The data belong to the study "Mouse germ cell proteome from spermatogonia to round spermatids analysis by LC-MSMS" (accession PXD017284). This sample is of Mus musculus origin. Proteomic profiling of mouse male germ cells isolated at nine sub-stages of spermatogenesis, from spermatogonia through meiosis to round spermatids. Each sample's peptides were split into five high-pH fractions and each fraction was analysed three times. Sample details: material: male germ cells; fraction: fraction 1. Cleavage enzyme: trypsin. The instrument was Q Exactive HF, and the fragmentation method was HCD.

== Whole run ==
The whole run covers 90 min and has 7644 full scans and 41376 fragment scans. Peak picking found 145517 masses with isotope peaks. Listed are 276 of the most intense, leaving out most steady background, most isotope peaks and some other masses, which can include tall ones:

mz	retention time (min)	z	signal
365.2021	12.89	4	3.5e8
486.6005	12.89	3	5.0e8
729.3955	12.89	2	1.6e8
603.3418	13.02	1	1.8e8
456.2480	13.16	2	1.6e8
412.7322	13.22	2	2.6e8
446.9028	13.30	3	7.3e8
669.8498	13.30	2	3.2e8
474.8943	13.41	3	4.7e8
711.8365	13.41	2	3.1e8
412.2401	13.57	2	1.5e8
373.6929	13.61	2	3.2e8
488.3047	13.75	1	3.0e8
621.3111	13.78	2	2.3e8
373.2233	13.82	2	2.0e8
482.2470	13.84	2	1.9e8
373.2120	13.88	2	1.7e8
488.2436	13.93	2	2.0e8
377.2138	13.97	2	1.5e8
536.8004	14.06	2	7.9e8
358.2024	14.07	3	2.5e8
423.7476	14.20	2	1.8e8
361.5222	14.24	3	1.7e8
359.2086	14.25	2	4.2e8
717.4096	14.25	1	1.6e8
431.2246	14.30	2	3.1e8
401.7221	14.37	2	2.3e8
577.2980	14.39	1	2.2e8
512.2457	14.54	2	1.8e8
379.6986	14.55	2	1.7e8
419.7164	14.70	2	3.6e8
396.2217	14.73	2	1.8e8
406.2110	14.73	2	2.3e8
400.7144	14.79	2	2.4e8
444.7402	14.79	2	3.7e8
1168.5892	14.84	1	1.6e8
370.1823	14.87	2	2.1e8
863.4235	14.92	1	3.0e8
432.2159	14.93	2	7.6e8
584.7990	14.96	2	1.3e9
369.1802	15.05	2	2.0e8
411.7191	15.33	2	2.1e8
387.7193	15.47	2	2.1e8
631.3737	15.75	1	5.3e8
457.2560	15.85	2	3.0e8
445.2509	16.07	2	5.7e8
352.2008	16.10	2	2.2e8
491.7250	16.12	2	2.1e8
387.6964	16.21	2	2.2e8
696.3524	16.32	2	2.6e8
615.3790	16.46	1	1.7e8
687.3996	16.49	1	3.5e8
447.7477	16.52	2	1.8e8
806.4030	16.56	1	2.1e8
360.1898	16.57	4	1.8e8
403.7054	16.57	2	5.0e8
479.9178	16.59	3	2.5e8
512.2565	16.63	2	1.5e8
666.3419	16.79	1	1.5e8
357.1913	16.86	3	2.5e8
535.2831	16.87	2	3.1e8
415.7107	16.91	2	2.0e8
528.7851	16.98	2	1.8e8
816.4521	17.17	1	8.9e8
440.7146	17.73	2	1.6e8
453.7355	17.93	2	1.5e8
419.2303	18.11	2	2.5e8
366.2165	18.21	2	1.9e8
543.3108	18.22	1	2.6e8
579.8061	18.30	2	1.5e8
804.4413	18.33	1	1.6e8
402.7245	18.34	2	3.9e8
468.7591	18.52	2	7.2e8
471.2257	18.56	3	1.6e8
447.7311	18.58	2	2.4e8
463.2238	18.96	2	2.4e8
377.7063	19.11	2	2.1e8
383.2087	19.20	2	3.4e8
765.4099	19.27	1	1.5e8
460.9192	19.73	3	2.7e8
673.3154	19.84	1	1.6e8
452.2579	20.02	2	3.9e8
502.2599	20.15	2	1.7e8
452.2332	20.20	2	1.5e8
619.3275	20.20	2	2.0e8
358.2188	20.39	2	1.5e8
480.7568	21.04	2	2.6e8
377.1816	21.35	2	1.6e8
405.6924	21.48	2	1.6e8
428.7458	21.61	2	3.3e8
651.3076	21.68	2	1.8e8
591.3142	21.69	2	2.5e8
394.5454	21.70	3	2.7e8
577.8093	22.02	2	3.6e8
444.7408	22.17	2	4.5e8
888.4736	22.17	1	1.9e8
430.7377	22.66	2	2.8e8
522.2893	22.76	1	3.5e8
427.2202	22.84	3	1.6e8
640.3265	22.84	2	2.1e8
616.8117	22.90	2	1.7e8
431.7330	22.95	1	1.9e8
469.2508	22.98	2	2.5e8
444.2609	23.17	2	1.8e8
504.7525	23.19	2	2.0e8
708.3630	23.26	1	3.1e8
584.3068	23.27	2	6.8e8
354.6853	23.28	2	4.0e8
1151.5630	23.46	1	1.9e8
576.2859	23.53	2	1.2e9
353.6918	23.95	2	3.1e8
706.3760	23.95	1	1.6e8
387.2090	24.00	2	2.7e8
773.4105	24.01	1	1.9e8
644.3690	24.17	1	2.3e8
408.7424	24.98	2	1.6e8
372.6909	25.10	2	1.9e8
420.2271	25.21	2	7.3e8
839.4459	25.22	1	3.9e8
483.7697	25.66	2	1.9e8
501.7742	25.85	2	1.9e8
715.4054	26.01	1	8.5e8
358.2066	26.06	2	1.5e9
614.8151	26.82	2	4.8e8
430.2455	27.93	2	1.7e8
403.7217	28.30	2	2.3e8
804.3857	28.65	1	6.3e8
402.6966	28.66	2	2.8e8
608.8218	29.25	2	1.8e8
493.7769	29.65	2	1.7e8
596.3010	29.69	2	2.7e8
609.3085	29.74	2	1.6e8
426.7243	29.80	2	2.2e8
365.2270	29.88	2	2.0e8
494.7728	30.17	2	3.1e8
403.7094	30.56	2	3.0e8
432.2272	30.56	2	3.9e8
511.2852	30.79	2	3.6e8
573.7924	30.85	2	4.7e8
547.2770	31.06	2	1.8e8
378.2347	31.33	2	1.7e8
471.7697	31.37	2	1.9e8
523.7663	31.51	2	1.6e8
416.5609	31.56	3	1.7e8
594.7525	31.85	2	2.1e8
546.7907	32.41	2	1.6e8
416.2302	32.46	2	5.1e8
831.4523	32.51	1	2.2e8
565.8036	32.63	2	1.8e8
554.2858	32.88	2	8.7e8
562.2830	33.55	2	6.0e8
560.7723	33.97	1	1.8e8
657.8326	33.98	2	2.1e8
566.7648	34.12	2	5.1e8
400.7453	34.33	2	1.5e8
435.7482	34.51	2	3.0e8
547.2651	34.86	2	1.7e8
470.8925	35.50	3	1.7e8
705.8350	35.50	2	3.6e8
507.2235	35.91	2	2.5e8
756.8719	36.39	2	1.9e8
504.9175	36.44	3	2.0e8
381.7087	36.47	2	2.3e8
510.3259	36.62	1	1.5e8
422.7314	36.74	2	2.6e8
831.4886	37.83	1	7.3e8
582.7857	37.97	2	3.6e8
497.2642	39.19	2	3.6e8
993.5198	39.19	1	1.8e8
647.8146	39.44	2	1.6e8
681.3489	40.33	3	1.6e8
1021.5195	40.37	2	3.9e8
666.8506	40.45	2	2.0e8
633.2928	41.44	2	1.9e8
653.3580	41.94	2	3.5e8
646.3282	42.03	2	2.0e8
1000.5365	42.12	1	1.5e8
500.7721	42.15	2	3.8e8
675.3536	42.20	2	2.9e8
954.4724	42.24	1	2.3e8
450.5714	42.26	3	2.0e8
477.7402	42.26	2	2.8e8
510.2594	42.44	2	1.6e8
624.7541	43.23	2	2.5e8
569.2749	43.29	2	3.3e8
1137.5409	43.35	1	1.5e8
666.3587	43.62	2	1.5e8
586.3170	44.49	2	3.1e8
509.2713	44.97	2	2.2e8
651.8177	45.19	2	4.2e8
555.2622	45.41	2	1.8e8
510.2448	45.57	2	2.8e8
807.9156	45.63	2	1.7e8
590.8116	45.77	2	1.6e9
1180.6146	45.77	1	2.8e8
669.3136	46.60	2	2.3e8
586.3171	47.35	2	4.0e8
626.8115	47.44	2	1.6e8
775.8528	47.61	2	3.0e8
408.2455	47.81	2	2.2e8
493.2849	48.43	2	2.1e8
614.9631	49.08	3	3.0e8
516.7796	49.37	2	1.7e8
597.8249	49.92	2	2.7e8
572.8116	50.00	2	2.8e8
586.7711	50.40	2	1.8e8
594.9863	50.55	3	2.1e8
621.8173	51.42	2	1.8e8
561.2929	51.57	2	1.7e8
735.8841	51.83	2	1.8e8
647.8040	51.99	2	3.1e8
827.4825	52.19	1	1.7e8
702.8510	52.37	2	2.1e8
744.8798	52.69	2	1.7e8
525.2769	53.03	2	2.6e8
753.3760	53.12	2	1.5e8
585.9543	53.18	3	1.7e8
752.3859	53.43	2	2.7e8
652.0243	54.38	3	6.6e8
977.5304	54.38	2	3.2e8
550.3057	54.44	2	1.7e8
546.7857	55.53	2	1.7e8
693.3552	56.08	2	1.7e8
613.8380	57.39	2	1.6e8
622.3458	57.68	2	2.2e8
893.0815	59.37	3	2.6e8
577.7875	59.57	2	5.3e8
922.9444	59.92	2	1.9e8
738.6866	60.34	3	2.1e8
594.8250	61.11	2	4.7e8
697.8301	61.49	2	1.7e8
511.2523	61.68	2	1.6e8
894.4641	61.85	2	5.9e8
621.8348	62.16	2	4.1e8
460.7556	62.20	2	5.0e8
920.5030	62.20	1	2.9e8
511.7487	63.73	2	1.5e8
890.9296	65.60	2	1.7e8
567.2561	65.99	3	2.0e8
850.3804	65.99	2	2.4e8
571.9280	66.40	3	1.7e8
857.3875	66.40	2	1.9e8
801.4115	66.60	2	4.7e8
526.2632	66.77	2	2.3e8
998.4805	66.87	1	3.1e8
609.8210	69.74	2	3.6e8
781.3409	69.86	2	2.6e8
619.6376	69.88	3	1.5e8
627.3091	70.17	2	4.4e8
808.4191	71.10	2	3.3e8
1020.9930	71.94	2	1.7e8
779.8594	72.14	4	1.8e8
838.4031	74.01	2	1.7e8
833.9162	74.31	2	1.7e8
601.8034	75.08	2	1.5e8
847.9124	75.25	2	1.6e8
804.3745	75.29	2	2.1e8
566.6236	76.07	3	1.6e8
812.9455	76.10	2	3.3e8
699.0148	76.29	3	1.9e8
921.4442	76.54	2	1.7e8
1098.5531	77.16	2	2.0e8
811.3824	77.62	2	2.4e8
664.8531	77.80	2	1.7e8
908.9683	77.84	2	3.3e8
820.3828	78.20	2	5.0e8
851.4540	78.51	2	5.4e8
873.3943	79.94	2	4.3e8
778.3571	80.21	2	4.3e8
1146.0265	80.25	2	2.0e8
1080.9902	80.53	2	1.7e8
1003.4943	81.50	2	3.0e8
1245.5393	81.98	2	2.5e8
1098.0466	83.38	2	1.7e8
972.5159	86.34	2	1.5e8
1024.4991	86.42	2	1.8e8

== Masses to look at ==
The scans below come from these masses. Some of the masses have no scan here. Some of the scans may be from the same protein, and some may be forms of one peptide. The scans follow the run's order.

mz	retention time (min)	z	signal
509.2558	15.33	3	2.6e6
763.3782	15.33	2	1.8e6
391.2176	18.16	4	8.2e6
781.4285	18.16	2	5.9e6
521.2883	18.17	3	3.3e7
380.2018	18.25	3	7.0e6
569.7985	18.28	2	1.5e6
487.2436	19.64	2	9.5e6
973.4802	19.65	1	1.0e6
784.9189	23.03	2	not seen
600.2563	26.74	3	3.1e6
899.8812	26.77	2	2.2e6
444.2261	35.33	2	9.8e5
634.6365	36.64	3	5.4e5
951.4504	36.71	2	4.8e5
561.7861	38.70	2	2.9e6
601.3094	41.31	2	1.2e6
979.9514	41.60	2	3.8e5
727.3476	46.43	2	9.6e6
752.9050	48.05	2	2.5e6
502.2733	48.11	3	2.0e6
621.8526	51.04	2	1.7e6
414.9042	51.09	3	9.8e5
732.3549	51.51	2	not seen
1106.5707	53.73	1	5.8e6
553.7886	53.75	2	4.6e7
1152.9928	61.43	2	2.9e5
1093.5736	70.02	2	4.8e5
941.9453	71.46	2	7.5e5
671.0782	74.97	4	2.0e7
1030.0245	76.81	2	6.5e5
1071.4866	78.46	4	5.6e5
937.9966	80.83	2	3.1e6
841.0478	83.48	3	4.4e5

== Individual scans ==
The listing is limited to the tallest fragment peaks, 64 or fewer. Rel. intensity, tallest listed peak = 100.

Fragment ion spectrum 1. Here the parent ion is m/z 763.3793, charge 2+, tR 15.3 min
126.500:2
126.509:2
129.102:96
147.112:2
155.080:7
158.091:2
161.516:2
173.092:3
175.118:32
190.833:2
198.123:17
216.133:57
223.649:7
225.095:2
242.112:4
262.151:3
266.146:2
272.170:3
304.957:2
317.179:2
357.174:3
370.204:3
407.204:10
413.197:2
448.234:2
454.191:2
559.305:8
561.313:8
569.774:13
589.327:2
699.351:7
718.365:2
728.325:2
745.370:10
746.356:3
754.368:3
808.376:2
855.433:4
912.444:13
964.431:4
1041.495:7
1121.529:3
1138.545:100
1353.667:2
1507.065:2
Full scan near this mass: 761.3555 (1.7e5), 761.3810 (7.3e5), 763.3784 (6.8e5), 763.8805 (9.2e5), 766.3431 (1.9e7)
Proposed peptide: ATSKPEGHESLVDR 99%
Assignments:
- 1138.545: y10
- 216.133: internal SK
- 175.118: y1
- 198.123: internal SK-H2O
- 569.774: y10²⁺
- 912.444: y8
- 155.080: b2-H2O
- 1041.495: y9
- 855.433: y7
- 242.112: b3-H2O
- 754.368: parent-H2O²⁺
- 173.092: b2
- 370.204: b4-H2O
- 1121.529: y10-NH3
- 1353.667: y12
- 317.179: internal TSK
- 589.327: y5
- 718.365: y6
- 158.091: y1-NH3

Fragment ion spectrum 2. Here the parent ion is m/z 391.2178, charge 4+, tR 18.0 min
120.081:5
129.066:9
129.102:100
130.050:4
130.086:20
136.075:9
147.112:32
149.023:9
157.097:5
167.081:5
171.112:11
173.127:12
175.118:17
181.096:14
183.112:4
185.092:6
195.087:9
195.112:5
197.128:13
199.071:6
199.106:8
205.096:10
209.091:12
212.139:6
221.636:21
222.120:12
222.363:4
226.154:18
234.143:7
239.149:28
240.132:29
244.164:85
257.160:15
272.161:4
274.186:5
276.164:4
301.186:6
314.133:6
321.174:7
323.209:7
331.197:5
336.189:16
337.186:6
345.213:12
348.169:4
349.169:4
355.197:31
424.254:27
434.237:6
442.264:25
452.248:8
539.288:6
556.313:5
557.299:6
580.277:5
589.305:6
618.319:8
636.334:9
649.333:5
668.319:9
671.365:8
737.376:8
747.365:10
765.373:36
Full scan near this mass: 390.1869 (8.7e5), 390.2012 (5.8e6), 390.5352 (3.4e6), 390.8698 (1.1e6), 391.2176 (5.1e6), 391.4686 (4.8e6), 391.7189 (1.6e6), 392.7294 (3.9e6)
Proposed peptide: KQPPKEPSEVPTPK 90%
Assignments:
- 129.102: y1-H2O
- 244.164: y2
- 147.112: y1
- 355.197: internal PKE
- 240.132: b2-NH3
- 239.149: b2-H2O
- 424.254: y4-H2O
- 442.264: y4
- 221.636: y4²⁺
- 130.086: y1-NH3
- 226.154: y2-H2O
- 257.160: b2
- 345.213: y3
- 668.319: internal PKEPSE
- 636.334: internal PPKEPS
- 452.248: internal PPKE
- 314.133: internal EPS
- 337.186: b3-NH3
- 434.237: b4-NH3

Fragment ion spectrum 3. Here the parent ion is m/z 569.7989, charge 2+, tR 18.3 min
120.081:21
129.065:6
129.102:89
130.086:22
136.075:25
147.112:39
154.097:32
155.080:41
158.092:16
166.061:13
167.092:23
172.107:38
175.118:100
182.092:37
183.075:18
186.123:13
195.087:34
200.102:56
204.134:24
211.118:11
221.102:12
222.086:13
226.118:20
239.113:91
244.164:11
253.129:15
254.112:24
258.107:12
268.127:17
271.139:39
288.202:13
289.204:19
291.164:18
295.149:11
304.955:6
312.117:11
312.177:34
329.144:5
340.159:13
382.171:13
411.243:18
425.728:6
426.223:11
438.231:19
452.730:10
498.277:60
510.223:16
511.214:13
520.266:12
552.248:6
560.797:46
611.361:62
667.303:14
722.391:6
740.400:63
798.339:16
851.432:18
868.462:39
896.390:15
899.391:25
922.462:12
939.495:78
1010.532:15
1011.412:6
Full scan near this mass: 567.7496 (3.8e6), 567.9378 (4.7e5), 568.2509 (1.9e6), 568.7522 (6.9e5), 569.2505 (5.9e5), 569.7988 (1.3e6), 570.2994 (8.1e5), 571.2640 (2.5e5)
Proposed peptide: QAAQELSVHR 99%
Assignments:
- 175.118: y1
- 939.495: y8
- 740.400: y6
- 611.361: y5
- 498.277: y4
- 200.102: b2
- 560.797: parent-H2O²⁺
- 271.139: b3
- 868.462: y7
- 172.107: a2
- 182.092: b2-H2O
- 312.177: y2
- 254.112: b3-NH3
- 851.432: y7-NH3
- 183.075: b2-NH3
- 411.243: y3
- 510.223: b5-H2O
- 158.092: y1-NH3
- 253.129: b3-H2O
- 1010.532: y9
- 511.214: b5-NH3
- 382.171: b4-NH3
- 922.462: y8-NH3
- 258.107: internal QE
- 295.149: y2-NH3
- 426.223: y7-NH3²⁺
- 425.728: y7-H2O²⁺
- 722.391: y6-H2O
- 329.144: internal AQE
Likely also present: THTMGGDFSGK, 2+, precursor 569.25. Ions: y1 147.112, y2 204.134, b2 239.113, y3 291.164, b3 340.159, y4 438.231, y7 667.303, y8 798.339, y9 899.391

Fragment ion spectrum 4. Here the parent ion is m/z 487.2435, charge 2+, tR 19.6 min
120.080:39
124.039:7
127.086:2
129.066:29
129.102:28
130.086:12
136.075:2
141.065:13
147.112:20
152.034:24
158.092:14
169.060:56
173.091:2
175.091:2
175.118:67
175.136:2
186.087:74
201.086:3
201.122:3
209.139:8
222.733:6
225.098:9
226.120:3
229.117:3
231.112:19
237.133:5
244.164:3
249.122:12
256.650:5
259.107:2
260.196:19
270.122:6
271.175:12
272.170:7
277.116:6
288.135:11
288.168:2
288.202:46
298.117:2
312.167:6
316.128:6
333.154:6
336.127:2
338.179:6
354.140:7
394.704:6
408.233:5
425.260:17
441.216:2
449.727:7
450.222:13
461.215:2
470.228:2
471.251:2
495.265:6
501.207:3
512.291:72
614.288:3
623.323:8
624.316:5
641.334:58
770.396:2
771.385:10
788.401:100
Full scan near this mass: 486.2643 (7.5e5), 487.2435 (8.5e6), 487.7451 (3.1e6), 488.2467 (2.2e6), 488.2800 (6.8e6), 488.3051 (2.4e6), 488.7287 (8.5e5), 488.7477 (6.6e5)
Proposed peptide: GQFESHLR 99%
Assignments:
- 788.401: y6
- 186.087: b2
- 512.291: y4
- 175.118: y1
- 641.334: y5
- 169.060: b2-NH3
- 288.202: y2
- 120.080: Imm-F
- 425.260: y3
- 158.092: a2
- 450.222: y7-NH3²⁺
- 271.175: y2-NH3
- 249.122: internal FE-CO
- 225.098: internal SH
- 623.323: y5-H2O
- 354.140: internal ESH
- 449.727: y7-H2O²⁺
- 316.128: b3-NH3
- 495.265: y4-NH3
- 333.154: b3
- 312.167: y5-H2O²⁺
- 277.116: internal FE
- 394.704: y6²⁺
- 338.179: internal SHL
- 256.650: y4²⁺
- 408.233: y3-NH3
- 501.207: internal FESH
- 336.127: internal ESH-H2O
- 770.396: y6-H2O
- 259.107: internal FE-H2O

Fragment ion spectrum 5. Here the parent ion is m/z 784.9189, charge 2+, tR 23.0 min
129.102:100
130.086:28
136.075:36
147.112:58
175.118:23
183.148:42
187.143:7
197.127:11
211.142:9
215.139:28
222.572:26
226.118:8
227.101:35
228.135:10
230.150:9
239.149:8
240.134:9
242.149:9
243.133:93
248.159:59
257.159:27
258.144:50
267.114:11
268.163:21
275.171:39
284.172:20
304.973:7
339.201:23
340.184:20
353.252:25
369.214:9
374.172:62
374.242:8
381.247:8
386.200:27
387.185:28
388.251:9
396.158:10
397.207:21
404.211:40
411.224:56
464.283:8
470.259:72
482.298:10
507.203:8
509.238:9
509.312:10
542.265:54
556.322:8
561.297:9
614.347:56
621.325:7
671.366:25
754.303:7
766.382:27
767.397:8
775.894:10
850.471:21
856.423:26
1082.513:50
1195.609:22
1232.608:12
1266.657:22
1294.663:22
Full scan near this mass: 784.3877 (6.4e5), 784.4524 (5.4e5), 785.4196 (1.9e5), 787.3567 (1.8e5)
Proposed peptide: RLQENQSPELVQK 90%
Assignments:
- 129.102: y1-H2O
- 147.112: y1
- 258.144: y2-NH3
- 1082.513: b9
- 275.171: y2
- 130.086: y1-NH3
- 257.159: y2-H2O
- 856.423: b7
- 1294.663: b11
- 1195.609: b10
- 374.242: y3

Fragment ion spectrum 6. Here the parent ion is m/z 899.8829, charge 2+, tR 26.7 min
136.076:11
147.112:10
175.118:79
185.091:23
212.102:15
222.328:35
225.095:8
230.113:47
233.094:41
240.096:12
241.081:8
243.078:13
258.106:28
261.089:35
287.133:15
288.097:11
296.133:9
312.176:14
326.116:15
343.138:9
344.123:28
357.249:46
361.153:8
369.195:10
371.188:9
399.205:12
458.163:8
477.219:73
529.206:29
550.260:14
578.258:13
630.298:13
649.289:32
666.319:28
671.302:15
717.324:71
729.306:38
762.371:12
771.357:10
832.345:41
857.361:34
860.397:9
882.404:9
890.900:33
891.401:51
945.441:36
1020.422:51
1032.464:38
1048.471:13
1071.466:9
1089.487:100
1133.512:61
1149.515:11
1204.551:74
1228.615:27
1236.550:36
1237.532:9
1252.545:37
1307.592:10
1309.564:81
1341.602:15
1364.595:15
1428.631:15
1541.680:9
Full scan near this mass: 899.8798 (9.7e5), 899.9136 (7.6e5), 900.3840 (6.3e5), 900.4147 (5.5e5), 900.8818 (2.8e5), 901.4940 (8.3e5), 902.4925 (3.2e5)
Proposed peptide: EMTQGYGSLDSGSSSHR 99%
Assignments:
- 1089.487: y11
- 1309.564: y13
- 175.118: y1
- 717.324: y7
- 233.094: a2
- 832.345: y8
- 1032.464: y10
- 1252.545: y12
- 945.441: y9
- 261.089: b2
- 529.206: b5-H2O
- 344.123: b3-H2O
- 287.133: internal TQG
- 312.176: y2
- 630.298: y6
- 243.078: b2-H2O
- 399.205: y3
- 136.076: Imm-Y
- 343.138: internal MTQ-H2O
- 1071.466: y11-H2O
- 361.153: internal MTQ

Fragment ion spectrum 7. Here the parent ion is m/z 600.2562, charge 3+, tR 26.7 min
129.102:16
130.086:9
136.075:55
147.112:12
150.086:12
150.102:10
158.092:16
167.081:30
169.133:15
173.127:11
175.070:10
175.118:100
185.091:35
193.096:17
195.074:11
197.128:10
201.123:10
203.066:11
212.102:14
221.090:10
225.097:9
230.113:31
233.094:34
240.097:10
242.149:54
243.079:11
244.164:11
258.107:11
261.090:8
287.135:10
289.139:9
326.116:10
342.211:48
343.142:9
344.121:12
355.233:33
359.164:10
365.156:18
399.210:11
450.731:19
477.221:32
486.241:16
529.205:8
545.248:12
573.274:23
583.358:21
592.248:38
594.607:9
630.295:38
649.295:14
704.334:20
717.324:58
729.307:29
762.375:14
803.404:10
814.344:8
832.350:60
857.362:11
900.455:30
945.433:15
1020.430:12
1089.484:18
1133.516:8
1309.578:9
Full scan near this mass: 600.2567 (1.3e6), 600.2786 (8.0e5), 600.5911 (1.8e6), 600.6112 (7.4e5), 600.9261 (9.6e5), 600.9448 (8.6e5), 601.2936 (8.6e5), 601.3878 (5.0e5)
Same neutral mass as scan 6, in a different charge state and at about the same time. Recurring here: scan 6's y1, y3, y6, y7, y8, y9, y11 and y13.
Proposed peptide: EMTQGYGSLDSGSSSHR 99%
Assignments:
- 175.118: y1
- 832.350: y8
- 717.324: y7
- 136.075: Imm-Y
- 630.295: y6
- 233.094: a2
- 230.113: internal TQ
- 573.274: y5
- 1089.484: y11
- 193.096: internal GY-CO
- 486.241: y4
- 158.092: y1-NH3
- 945.433: y9
- 212.102: internal TQ-H2O
- 545.248: y11²⁺
- 344.121: b3-H2O
- 243.079: b2-H2O
- 173.127: internal SL-CO
- 399.210: y3
- 203.066: internal DS
- 201.123: internal SL
- 221.090: internal GY
- 359.164: y7²⁺
- 175.070: internal SS
- 287.135: y5²⁺
- 1309.578: y13
- 225.097: internal SH
- 814.344: y8-H2O
- 261.090: b2
- 529.205: b5-H2O

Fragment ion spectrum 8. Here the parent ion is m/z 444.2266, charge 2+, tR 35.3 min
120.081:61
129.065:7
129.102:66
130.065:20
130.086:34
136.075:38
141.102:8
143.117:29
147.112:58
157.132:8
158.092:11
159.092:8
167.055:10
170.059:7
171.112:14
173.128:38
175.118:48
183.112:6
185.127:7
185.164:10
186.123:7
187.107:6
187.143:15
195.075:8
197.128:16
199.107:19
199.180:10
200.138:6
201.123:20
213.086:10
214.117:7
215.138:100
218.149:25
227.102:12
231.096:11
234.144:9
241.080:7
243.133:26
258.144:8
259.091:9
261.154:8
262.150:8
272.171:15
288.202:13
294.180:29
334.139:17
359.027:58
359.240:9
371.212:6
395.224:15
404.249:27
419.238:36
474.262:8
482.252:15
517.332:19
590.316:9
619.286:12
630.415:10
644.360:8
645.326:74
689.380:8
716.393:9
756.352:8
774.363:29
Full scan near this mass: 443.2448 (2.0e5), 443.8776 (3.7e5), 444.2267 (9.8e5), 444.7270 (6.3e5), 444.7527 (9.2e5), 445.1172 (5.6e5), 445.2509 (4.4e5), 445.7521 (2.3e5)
Proposed peptide: LEYSTFK 99%
Assignments:
- 215.138: a2
- 645.326: y5
- 129.102: y1-H2O
- 120.081: Imm-F
- 147.112: y1
- 136.075: Imm-Y
- 130.086: y1-NH3
- 294.180: y2
- 774.363: y6
- 243.133: b2
- 395.224: y3
- 756.352: y6-H2O

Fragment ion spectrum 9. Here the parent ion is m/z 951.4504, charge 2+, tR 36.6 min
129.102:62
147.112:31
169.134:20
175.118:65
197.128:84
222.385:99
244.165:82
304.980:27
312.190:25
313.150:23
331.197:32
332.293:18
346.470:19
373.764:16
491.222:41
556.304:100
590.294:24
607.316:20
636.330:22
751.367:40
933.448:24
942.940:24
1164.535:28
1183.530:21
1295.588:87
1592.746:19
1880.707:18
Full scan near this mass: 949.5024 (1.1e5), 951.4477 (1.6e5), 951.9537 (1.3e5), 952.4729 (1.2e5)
Proposed peptide: QLEHVMGSATEYPQSPK 90%
Assignments:
- 556.304: y5
- 1295.588: y12
- 244.165: y2
- 129.102: y1-H2O
- 491.222: b4-NH3
- 331.197: y3
- 147.112: y1
- 1164.535: y11
- 590.294: b5-NH3
- 942.940: parent-NH3²⁺
- 313.150: internal PQS
- 1183.530: b11
- 607.316: b5

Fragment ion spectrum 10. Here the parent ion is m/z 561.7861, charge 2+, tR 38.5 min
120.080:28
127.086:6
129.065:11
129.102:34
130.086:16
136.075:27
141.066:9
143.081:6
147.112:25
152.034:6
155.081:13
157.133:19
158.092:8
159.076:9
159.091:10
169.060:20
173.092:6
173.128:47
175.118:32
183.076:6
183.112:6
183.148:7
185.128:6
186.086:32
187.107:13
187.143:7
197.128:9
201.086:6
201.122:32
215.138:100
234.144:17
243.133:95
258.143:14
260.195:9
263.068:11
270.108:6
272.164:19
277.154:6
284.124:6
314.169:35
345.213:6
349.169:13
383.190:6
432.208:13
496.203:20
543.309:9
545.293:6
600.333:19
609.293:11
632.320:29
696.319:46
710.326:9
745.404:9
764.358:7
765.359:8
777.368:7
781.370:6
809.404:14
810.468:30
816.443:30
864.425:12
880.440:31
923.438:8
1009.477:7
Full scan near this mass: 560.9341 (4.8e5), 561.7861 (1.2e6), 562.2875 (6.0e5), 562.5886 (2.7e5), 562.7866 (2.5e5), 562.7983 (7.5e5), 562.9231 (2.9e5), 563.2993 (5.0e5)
Proposed peptide: LEAISIM(+15.99)DSK 99%
Assignments:
- 215.138: a2
- 243.133: b2
- 696.319: y6
- 314.169: b3
- 129.102: y1-H2O
- 880.440: y8
- 816.443: y8-CH4SO
- 632.320: y6-CH4SO
- 147.112: y1
- 496.203: y4
- 234.144: y2
- 130.086: y1-NH3
- 809.404: y7
- 349.169: y3
- 432.208: y8-NH3²⁺
- 609.293: y5
- 745.404: y7-CH4SO
- 1009.477: y9
- 545.293: y5-CH4SO

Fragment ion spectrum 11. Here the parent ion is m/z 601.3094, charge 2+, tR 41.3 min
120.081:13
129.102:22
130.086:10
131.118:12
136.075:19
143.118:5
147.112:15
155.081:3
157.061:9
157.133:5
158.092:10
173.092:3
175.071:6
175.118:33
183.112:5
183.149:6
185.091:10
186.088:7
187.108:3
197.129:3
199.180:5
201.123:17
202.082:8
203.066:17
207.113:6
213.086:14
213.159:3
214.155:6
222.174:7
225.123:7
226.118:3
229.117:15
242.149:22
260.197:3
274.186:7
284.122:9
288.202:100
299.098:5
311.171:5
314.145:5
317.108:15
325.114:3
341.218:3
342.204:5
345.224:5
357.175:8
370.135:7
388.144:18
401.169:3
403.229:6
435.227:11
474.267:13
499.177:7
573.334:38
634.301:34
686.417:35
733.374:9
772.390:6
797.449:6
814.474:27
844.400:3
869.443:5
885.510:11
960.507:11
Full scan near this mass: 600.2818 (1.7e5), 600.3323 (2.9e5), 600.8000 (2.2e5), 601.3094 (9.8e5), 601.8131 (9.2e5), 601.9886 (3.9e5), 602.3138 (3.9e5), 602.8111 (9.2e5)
Proposed peptide: SDNAQIVADIR 99%
Assignments:
- 288.202: y2
- 573.334: y5
- 686.417: y6
- 175.118: y1
- 814.474: y7
- 242.149: internal QI
- 388.144: b4
- 201.123: internal DI-CO
- 203.066: b2
- 229.117: internal DI
- 317.108: b3
- 474.267: y4
- 885.510: y8
- 158.092: y1-NH3
- 499.177: b5-NH3
- 186.088: internal NA
- 370.135: b4-H2O
- 175.071: a2
- 797.449: y7-NH3
- 403.229: y3
- 214.155: internal QI-CO
- 299.098: b3-H2O
- 314.145: internal NAQ
- 341.218: internal QIV
- 213.159: internal IV

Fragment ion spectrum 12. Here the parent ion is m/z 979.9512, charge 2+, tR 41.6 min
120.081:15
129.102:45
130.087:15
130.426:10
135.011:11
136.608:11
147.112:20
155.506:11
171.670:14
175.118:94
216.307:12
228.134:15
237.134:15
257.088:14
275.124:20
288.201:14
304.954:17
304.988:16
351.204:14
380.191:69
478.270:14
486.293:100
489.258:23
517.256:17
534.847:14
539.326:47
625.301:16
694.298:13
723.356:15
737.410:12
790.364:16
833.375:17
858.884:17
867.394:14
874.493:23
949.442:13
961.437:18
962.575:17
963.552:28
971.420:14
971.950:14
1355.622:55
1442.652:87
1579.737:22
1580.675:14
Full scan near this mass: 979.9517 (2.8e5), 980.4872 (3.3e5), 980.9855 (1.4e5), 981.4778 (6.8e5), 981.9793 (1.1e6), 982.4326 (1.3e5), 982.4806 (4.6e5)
Proposed peptide: LEHHSTQMQELFSSER 90%
Assignments:
- 175.118: y1
- 1442.652: y12
- 380.191: b3
- 1355.622: y11
- 489.258: a4
- 1579.737: y13
- 517.256: b4
- 833.375: b7
- 858.884: y14²⁺
- 625.301: y5
- 790.364: y13²⁺
- 120.081: Imm-F

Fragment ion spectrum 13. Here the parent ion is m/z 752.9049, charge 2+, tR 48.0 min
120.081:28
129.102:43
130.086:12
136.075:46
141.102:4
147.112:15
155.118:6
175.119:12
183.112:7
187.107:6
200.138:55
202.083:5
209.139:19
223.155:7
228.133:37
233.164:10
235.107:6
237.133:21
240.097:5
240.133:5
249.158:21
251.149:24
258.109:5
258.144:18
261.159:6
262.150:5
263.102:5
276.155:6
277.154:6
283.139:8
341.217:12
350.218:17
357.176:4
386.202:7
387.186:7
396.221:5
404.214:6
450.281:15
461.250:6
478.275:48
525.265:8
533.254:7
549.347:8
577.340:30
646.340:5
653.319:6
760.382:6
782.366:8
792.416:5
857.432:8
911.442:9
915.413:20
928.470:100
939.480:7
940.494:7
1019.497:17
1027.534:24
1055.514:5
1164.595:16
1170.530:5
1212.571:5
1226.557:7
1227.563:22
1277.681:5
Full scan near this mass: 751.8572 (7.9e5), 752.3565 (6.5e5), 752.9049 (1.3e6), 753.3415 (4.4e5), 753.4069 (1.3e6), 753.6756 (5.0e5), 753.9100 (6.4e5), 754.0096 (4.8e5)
Proposed peptide: NILHVPANLEQEK 99%
Assignments:
- 928.470: y8
- 200.138: a2
- 478.275: b4
- 129.102: y1-H2O
- 228.133: b2
- 577.340: b5
- 251.149: internal LH
- 1027.534: y9
- 237.133: internal HV
- 209.139: internal HV-CO
- 258.144: y2-H2O
- 350.218: internal LHV
- 1164.595: y10
- 147.112: y1
- 450.281: a4
- 130.086: y1-NH3
- 341.217: b3
- 911.442: y8-NH3
- 283.139: internal PAN
- 525.265: internal PANLE
- 549.347: a5
- 223.155: internal LH-CO
- 533.254: y4
- 387.186: y3-NH3
- 386.202: y3-H2O
- 760.382: y6
- 461.250: b4-NH3
- 653.319: internal PANLEQ
- 404.214: y3
- 276.155: y2
- 646.340: y5
- 396.221: internal PANL
- 1277.681: y11
- 240.097: internal EQ-H2O
- 258.109: internal EQ
- 357.176: internal NLE

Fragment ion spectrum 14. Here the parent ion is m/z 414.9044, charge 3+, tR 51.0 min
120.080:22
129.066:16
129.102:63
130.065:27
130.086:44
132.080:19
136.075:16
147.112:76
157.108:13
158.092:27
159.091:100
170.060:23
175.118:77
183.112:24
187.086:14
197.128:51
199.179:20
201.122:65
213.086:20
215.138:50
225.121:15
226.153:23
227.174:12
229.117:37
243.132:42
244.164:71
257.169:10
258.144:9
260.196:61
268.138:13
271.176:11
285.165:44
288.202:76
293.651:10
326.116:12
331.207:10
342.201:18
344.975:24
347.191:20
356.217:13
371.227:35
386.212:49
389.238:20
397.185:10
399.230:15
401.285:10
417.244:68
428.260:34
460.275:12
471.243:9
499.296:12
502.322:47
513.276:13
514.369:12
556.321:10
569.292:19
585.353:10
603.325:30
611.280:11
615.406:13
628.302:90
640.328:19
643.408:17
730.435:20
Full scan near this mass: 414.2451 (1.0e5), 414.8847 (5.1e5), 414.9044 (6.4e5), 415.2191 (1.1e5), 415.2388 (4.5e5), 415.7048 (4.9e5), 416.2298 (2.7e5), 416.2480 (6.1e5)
Proposed peptide: RQEVDILELK 99%
Assignments:
- 628.302: b5
- 147.112: y1
- 129.102: y1-H2O
- 260.196: y2
- 386.212: a3
- 502.322: y4
- 130.086: y1-NH3
- 285.165: b2
- 371.227: y3-H2O
- 730.435: y6
- 389.238: y3
- 342.201: internal DIL
- 356.217: internal ILE
- 268.138: b2-NH3
- 513.276: b4
- 615.406: y5
- 611.280: b5-NH3
- 257.169: a2
- 397.185: b3-NH3
- 471.243: internal DILE

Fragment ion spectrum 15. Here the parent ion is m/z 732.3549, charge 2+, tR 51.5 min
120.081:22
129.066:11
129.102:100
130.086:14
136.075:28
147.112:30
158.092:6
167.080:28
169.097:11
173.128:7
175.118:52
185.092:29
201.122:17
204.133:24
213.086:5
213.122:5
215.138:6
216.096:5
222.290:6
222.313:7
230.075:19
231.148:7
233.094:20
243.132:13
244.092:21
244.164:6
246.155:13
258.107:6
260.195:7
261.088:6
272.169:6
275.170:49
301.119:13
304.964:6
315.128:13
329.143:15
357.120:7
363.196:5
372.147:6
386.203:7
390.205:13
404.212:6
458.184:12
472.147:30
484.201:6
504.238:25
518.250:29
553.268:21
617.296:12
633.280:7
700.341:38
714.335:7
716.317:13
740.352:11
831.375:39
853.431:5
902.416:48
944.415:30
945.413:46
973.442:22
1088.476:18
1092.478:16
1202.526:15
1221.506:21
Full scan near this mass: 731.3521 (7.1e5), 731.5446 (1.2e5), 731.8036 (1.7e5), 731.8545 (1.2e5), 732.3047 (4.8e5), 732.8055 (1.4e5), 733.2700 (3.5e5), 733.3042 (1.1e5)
Proposed peptide: none found

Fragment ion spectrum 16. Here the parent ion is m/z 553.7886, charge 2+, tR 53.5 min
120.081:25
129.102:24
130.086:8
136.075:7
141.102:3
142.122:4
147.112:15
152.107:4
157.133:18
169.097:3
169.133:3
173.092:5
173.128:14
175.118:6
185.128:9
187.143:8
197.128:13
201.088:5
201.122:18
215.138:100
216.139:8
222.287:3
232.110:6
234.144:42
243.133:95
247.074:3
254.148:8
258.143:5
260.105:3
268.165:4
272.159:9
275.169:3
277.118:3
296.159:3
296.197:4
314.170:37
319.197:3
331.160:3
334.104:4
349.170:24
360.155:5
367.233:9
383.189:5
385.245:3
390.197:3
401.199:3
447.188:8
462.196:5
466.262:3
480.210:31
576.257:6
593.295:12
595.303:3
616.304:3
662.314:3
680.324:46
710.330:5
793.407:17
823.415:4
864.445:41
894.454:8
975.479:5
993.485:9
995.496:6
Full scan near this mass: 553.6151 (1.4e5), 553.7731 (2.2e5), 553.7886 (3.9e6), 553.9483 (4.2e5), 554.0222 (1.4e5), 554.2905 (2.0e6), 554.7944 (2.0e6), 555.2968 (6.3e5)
Compared with scan 10, the neutral mass is about 16.00 Da lighter. Shared peaks include that scan's b2, b3, y1, y2 and y3. Shifted by that mass: that scan's y4 to 480.210, y5 to 593.295, y6 to 680.324, y7 to 793.407, y8 to 864.445.
Proposed peptide: LEAISIMDSK 99%
Assignments:
- 215.138: a2
- 243.133: b2
- 680.324: y6
- 234.144: y2
- 864.445: y8
- 314.170: b3
- 480.210: y4
- 349.170: y3
- 129.102: y1-H2O
- 201.122: internal IS
- 157.133: internal AI-CO
- 793.407: y7
- 147.112: y1
- 173.128: internal IS-CO
- 593.295: y5
- 185.128: internal AI
- 272.159: internal AIS
- 993.485: y9
- 447.188: internal SIMD
- 254.148: internal AIS-H2O
- 130.086: y1-NH3
- 173.092: internal EA-CO
- 201.088: internal EA
- 975.479: y9-H2O
- 462.196: y4-H2O
- 360.155: internal IMD
- 334.104: internal MDS
- 385.245: internal AISI
- 331.160: y3-H2O
- 247.074: internal MD
- 296.159: b3-H2O
- 662.314: y6-H2O
- 401.199: internal EAIS

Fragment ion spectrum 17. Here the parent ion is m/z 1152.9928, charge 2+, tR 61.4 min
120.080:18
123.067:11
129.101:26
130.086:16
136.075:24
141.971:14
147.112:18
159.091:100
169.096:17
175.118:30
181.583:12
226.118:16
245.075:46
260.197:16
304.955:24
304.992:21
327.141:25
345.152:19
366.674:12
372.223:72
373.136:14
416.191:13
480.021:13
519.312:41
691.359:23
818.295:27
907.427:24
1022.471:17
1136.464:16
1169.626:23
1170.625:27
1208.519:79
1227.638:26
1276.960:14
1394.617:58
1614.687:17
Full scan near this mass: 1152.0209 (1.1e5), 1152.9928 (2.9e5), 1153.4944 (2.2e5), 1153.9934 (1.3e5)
Proposed peptide: ASWASSTGYWGEDSEGDTGTIK 99%
Assignments:
- 159.091: Imm-W
- 1208.519: y12
- 1394.617: y13
- 245.075: internal ED
- 519.312: y5
- 129.101: y1-H2O
- 327.141: b3-H2O
- 136.075: Imm-Y
- 907.427: y9
- 691.359: y7
- 345.152: b3
- 147.112: y1
- 1614.687: y15
- 1022.471: y10
- 130.086: y1-NH3
- 260.197: y2
- 1136.464: b11-H2O
- 416.191: b4

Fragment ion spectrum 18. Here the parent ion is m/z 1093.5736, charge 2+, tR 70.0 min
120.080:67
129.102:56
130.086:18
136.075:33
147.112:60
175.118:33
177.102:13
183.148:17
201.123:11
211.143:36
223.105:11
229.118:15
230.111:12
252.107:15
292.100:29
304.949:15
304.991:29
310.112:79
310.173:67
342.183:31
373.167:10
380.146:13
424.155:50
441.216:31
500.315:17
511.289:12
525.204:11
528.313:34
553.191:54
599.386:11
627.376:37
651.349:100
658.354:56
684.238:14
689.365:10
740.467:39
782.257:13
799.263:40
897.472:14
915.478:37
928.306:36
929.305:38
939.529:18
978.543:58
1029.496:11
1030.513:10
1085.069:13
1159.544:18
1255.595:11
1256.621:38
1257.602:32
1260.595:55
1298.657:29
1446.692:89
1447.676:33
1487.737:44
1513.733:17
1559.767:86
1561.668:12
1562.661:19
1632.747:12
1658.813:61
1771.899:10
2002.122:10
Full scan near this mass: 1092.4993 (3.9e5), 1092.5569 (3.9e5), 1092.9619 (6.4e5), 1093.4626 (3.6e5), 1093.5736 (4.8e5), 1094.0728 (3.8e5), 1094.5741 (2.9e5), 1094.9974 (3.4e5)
Proposed peptide: KGTQIVLWTEDQELELQR 99%
Assignments:
- 1446.692: y11
- 1559.767: y12
- 1658.813: y13
- 1260.595: y10
- 740.467: b7
- 627.376: b6
- 915.478: y7
- 528.313: b5
- 175.118: y1
- 1159.544: y9
- 500.315: a5
- 897.472: y7-H2O
- 1085.069: parent-NH3²⁺
- 511.289: b5-NH3
- 599.386: a6
- 1771.899: y14
- 1030.513: y8

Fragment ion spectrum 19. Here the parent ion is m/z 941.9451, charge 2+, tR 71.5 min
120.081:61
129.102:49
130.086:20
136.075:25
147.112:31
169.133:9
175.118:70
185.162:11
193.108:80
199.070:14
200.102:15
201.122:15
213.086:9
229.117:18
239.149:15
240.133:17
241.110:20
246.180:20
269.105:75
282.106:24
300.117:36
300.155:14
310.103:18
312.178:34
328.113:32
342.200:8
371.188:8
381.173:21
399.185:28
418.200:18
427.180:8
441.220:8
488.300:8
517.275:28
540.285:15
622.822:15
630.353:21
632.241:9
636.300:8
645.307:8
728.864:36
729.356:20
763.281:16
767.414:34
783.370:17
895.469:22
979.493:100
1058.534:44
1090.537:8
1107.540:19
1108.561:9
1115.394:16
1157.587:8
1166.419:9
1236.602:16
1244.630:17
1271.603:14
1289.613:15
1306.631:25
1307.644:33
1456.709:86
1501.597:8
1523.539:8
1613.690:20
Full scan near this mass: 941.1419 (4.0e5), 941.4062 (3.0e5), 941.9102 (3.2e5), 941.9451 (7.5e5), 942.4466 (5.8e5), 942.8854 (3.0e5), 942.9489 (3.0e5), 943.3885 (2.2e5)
Proposed peptide: (-17.03)-QSEVPDSVYQHLVQDR 99%
Assignments:
- 1456.709: y12
- 175.118: y1
- 1058.534: y8
- 728.864: y12²⁺
- 300.117: a3
- 767.414: y6
- 328.113: b3
- 399.185: a4
- 517.275: y4
- 136.075: Imm-Y
- 895.469: y7
- 630.353: y5
- 418.200: y3
- 310.103: b3-H2O
- 1244.630: y10
- 622.822: y10²⁺
- 199.070: b2
- 427.180: b4
- 1157.587: y9
Likely also present: QKEVNENFAIDLIAQQPVNEVEHR, 3+, precursor 940.81. Ions: y2 312.178, y3 441.220, y4 540.285, y6 783.370, y8 979.493

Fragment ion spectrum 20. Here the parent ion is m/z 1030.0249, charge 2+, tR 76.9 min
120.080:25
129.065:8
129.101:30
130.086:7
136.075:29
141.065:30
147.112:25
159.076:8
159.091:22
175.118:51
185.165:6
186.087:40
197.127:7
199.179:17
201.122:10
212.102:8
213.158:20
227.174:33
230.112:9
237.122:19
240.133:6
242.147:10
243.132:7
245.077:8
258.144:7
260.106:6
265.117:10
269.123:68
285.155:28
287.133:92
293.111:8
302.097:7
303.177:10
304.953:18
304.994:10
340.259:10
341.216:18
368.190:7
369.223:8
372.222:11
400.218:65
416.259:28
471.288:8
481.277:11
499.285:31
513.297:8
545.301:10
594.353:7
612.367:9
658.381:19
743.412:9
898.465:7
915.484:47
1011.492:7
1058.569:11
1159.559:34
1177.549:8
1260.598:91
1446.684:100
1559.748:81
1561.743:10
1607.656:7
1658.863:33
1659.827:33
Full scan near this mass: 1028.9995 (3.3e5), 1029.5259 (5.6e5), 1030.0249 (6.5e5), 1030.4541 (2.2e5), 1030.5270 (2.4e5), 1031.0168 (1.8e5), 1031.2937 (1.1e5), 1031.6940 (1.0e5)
Proposed peptide: GTQIVLWTEDQELELQR via the M+1 peak 99%
Assignments:
- 1446.684: y11
- 287.133: b3
- 1260.598: y10
- 1559.748: y12
- 269.123: b3-H2O
- 400.218: b4
- 175.118: y1
- 915.484: y7
- 1159.559: y9
- 499.285: b5
- 141.065: b2-H2O
- 416.259: y3
- 159.091: Imm-W
- 213.158: internal IV
- 658.381: y5
- 341.216: internal QIV
- 372.222: a4
- 481.277: b5-H2O
- 303.177: y2
- 242.147: internal QI
- 545.301: y4
- 612.367: b6
- 230.112: internal TQ
- 471.288: a5
- 245.077: internal ED
- 159.076: b2
- 212.102: internal TQ-H2O
- 243.132: internal EL
- 898.465: y7-NH3
- 594.353: b6-H2O
- 185.165: internal IV-CO

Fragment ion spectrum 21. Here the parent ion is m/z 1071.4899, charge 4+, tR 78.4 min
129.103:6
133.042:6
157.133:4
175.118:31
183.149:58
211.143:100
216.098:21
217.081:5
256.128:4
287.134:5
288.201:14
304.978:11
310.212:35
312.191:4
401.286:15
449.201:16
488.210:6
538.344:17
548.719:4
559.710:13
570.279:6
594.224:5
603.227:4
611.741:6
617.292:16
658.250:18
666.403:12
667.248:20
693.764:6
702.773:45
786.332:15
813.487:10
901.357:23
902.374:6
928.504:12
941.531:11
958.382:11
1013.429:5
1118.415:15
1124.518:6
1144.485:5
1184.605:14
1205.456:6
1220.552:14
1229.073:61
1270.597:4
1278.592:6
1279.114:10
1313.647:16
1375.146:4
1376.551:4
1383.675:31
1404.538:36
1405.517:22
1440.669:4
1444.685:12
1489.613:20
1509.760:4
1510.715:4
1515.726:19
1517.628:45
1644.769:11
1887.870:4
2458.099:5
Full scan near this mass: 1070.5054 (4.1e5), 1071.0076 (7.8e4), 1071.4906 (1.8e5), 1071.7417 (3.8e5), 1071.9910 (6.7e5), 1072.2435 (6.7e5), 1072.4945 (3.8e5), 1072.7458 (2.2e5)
Proposed peptide: AANDREEDGC(+57.02)SQAIPLVPLTEENEEAMENEQFQHLLR 99%
Assignments:
- 211.143: internal IP
- 1229.073: y20²⁺
- 183.149: internal IP-CO
- 702.773: b13²⁺
- 1517.628: b14
- 1404.538: b13
- 310.212: internal PLV
- 1383.675: y23²⁺
- 175.118: y1
- 901.357: b8
- 216.098: internal SQ
- 667.248: b12²⁺
- 1515.726: y12
- 658.250: b12-H2O²⁺
- 538.344: y4
- 1313.647: y10
- 1118.415: b10
- 786.332: b7
- 401.286: y3
- 288.201: y2
- 1220.552: y20-NH3²⁺
- 1184.605: y9
- 559.710: b10²⁺
- 1444.685: y11
- 666.403: y5
- 958.382: b9
- 1644.769: y13
- 941.531: y7
- 693.764: b13-H2O²⁺
- 1205.456: b11
- 133.042: Imm-C(cam)
- 570.279: internal PLTEE
- 1278.592: y21²⁺
- 287.134: internal SQA
- 594.224: b11-H2O²⁺
- 1376.551: a13
- 1375.146: y23-NH3²⁺
- 1887.870: y15
- 603.227: b11²⁺
- 312.191: internal PLT

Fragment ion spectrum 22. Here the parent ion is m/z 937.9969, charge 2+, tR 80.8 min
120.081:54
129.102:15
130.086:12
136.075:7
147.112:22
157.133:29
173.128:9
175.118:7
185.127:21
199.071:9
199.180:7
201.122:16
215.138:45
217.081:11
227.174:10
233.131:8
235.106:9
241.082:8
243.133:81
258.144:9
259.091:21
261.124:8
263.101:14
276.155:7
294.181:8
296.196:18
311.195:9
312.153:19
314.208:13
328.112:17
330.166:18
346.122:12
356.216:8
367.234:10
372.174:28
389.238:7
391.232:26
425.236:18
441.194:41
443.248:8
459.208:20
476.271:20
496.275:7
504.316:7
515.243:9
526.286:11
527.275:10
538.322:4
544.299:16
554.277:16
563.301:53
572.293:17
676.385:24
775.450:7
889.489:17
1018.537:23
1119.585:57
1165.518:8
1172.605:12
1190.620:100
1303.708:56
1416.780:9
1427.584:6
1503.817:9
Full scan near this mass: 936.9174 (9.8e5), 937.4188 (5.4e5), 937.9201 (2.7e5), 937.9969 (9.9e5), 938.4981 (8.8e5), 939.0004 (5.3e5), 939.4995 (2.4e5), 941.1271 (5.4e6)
Proposed peptide: LEESLLATENVISSLEK 99%
Assignments:
- 1190.620: y11
- 243.133: b2
- 1119.585: y10
- 1303.708: y12
- 563.301: y5
- 215.138: a2
- 441.194: b4-H2O
- 157.133: internal LA-CO
- 372.174: b3
- 676.385: y6
- 1018.537: y9
- 147.112: y1
- 185.127: internal LA
- 259.091: internal EE
- 476.271: y4
- 459.208: b4
- 312.153: internal ESL-H2O
- 330.166: internal ESL
- 296.196: internal SLL-H2O
- 889.489: y8
- 572.293: b5
- 328.112: internal EES-H2O
- 201.122: internal SL
- 554.277: b5-H2O
- 544.299: a5
- 129.102: y1-H2O
- 314.208: internal SLL
- 1172.605: y11-H2O
- 346.122: internal EES
- 130.086: y1-NH3
- 217.081: internal ES
- 227.174: internal LL
- 173.128: internal SL-CO
- 199.071: internal ES-H2O
- 1416.780: y13
- 1503.817: y14
- 258.144: y2-H2O
- 443.248: internal ESLL
- 241.082: internal EE-H2O
- 199.180: internal LL-CO
- 775.450: y7
- 276.155: y2
- 389.238: y3

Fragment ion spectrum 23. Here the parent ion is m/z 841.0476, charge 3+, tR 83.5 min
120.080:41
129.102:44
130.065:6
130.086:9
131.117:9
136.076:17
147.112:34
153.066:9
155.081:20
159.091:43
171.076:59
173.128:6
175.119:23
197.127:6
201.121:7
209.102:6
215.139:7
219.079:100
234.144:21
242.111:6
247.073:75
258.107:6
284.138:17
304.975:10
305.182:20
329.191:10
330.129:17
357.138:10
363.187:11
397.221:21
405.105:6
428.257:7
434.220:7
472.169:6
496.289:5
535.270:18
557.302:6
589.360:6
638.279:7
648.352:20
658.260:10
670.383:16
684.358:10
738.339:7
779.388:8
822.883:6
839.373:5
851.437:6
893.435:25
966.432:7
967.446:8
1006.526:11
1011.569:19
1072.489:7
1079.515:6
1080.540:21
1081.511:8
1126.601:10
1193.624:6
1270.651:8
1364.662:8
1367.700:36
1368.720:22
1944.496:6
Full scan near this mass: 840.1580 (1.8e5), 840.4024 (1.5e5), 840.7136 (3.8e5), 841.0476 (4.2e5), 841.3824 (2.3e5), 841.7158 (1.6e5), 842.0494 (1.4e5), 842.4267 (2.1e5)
Proposed peptide: DMLC(+57.02)EDLAHATEQLNMLTEASK via the M+1 peak 99%
Assignments:
- 219.079: a2
- 247.073: b2
- 129.102: y1-H2O
- 147.112: y1
- 893.435: y8
- 234.144: y2
- 648.352: y6
- 305.182: y3
- 535.270: y5
- 1006.526: y9
- 130.086: y1-NH3
- 1364.662: y12
- 779.388: y7
- 434.220: y4
- 1072.489: y19-NH3²⁺
- 405.105: internal C(+57.02)ED
- 209.102: y4-NH3²⁺

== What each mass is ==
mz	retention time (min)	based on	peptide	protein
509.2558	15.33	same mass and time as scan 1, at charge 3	ATSKPEGHESLVDR	Vars1
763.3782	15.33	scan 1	ATSKPEGHESLVDR	Vars1
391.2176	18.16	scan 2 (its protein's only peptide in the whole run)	KQPPKEPSEVPTPK	a variant or close relative of Hmga1 (rests on one peptide)
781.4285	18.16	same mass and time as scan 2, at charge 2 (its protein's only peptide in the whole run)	KQPPKEPSEVPTPK	a variant or close relative of Hmga1 (rests on one peptide)
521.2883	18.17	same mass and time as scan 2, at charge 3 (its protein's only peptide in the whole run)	KQPPKEPSEVPTPK	a variant or close relative of Hmga1 (rests on one peptide)
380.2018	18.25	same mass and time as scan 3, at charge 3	QAAQELSVHR	Timeless
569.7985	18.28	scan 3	QAAQELSVHR	Timeless
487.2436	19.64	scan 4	GQFESHLR	Asah1
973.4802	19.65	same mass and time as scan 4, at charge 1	GQFESHLR	Asah1
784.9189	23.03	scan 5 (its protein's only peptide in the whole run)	RLQENQSPELVQK	Os9 (rests on one peptide)
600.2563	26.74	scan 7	EMTQGYGSLDSGSSSHR	Timeless
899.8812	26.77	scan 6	EMTQGYGSLDSGSSSHR	Timeless
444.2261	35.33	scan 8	LEYSTFK	Kif15
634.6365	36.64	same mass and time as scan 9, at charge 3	QLEHVMGSATEYPQSPK	Kif15
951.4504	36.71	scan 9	QLEHVMGSATEYPQSPK	Kif15
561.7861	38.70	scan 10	LEAISIM(+15.99)DSK	Vars1
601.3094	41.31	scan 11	SDNAQIVADIR	Ighmbp2
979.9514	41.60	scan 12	LEHHSTQMQELFSSER	Kif15
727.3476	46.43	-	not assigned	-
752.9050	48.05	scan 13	NILHVPANLEQEK	Timeless
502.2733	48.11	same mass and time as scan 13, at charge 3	NILHVPANLEQEK	Timeless
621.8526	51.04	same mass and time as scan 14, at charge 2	RQEVDILELK	Kif15
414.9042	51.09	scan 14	RQEVDILELK	Kif15
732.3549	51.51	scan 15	not assigned	-
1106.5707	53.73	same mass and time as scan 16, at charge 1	LEAISIMDSK	Vars1
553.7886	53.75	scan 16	LEAISIMDSK	Vars1
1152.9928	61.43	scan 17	ASWASSTGYWGEDSEGDTGTIK	Rapgef2
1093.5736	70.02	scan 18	KGTQIVLWTEDQELELQR	Timeless
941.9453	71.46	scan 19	(-17.03)-QSEVPDSVYQHLVQDR	Rere
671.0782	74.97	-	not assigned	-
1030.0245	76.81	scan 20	GTQIVLWTEDQELELQR via the M+1 peak	Timeless
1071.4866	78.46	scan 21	AANDREEDGC(+57.02)SQAIPLVPLTEENEEAMENEQFQHLLR	Timeless
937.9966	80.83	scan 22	LEESLLATENVISSLEK	Kif15
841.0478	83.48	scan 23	DMLC(+57.02)EDLAHATEQLNMLTEASK via the M+1 peak	Kif15

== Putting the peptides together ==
- Scans 1, 10 and 16: 2 peptides of Valine--tRNA ligase (Vars1, Q9Z1Q9). These scans cover residues 608-617 and 971-984 of its 1263 residues.
- Scans 3, 6, 7, 13, 18, 20 and 21: 6 peptides of Protein timeless homolog (Timeless, Q9R1X4). These scans cover residues 165-177, 323-332, 796-812, 877-894 and 1026-1062 of its 1197 residues.
- Scans 8, 9, 12, 14, 22 and 23: 6 peptides of Kinesin-like protein KIF15 (Kif15, Q6P9L6). These scans cover residues 750-765, 819-825, 959-975, 1035-1044, 1059-1080 and 1127-1143 of its 1387 residues.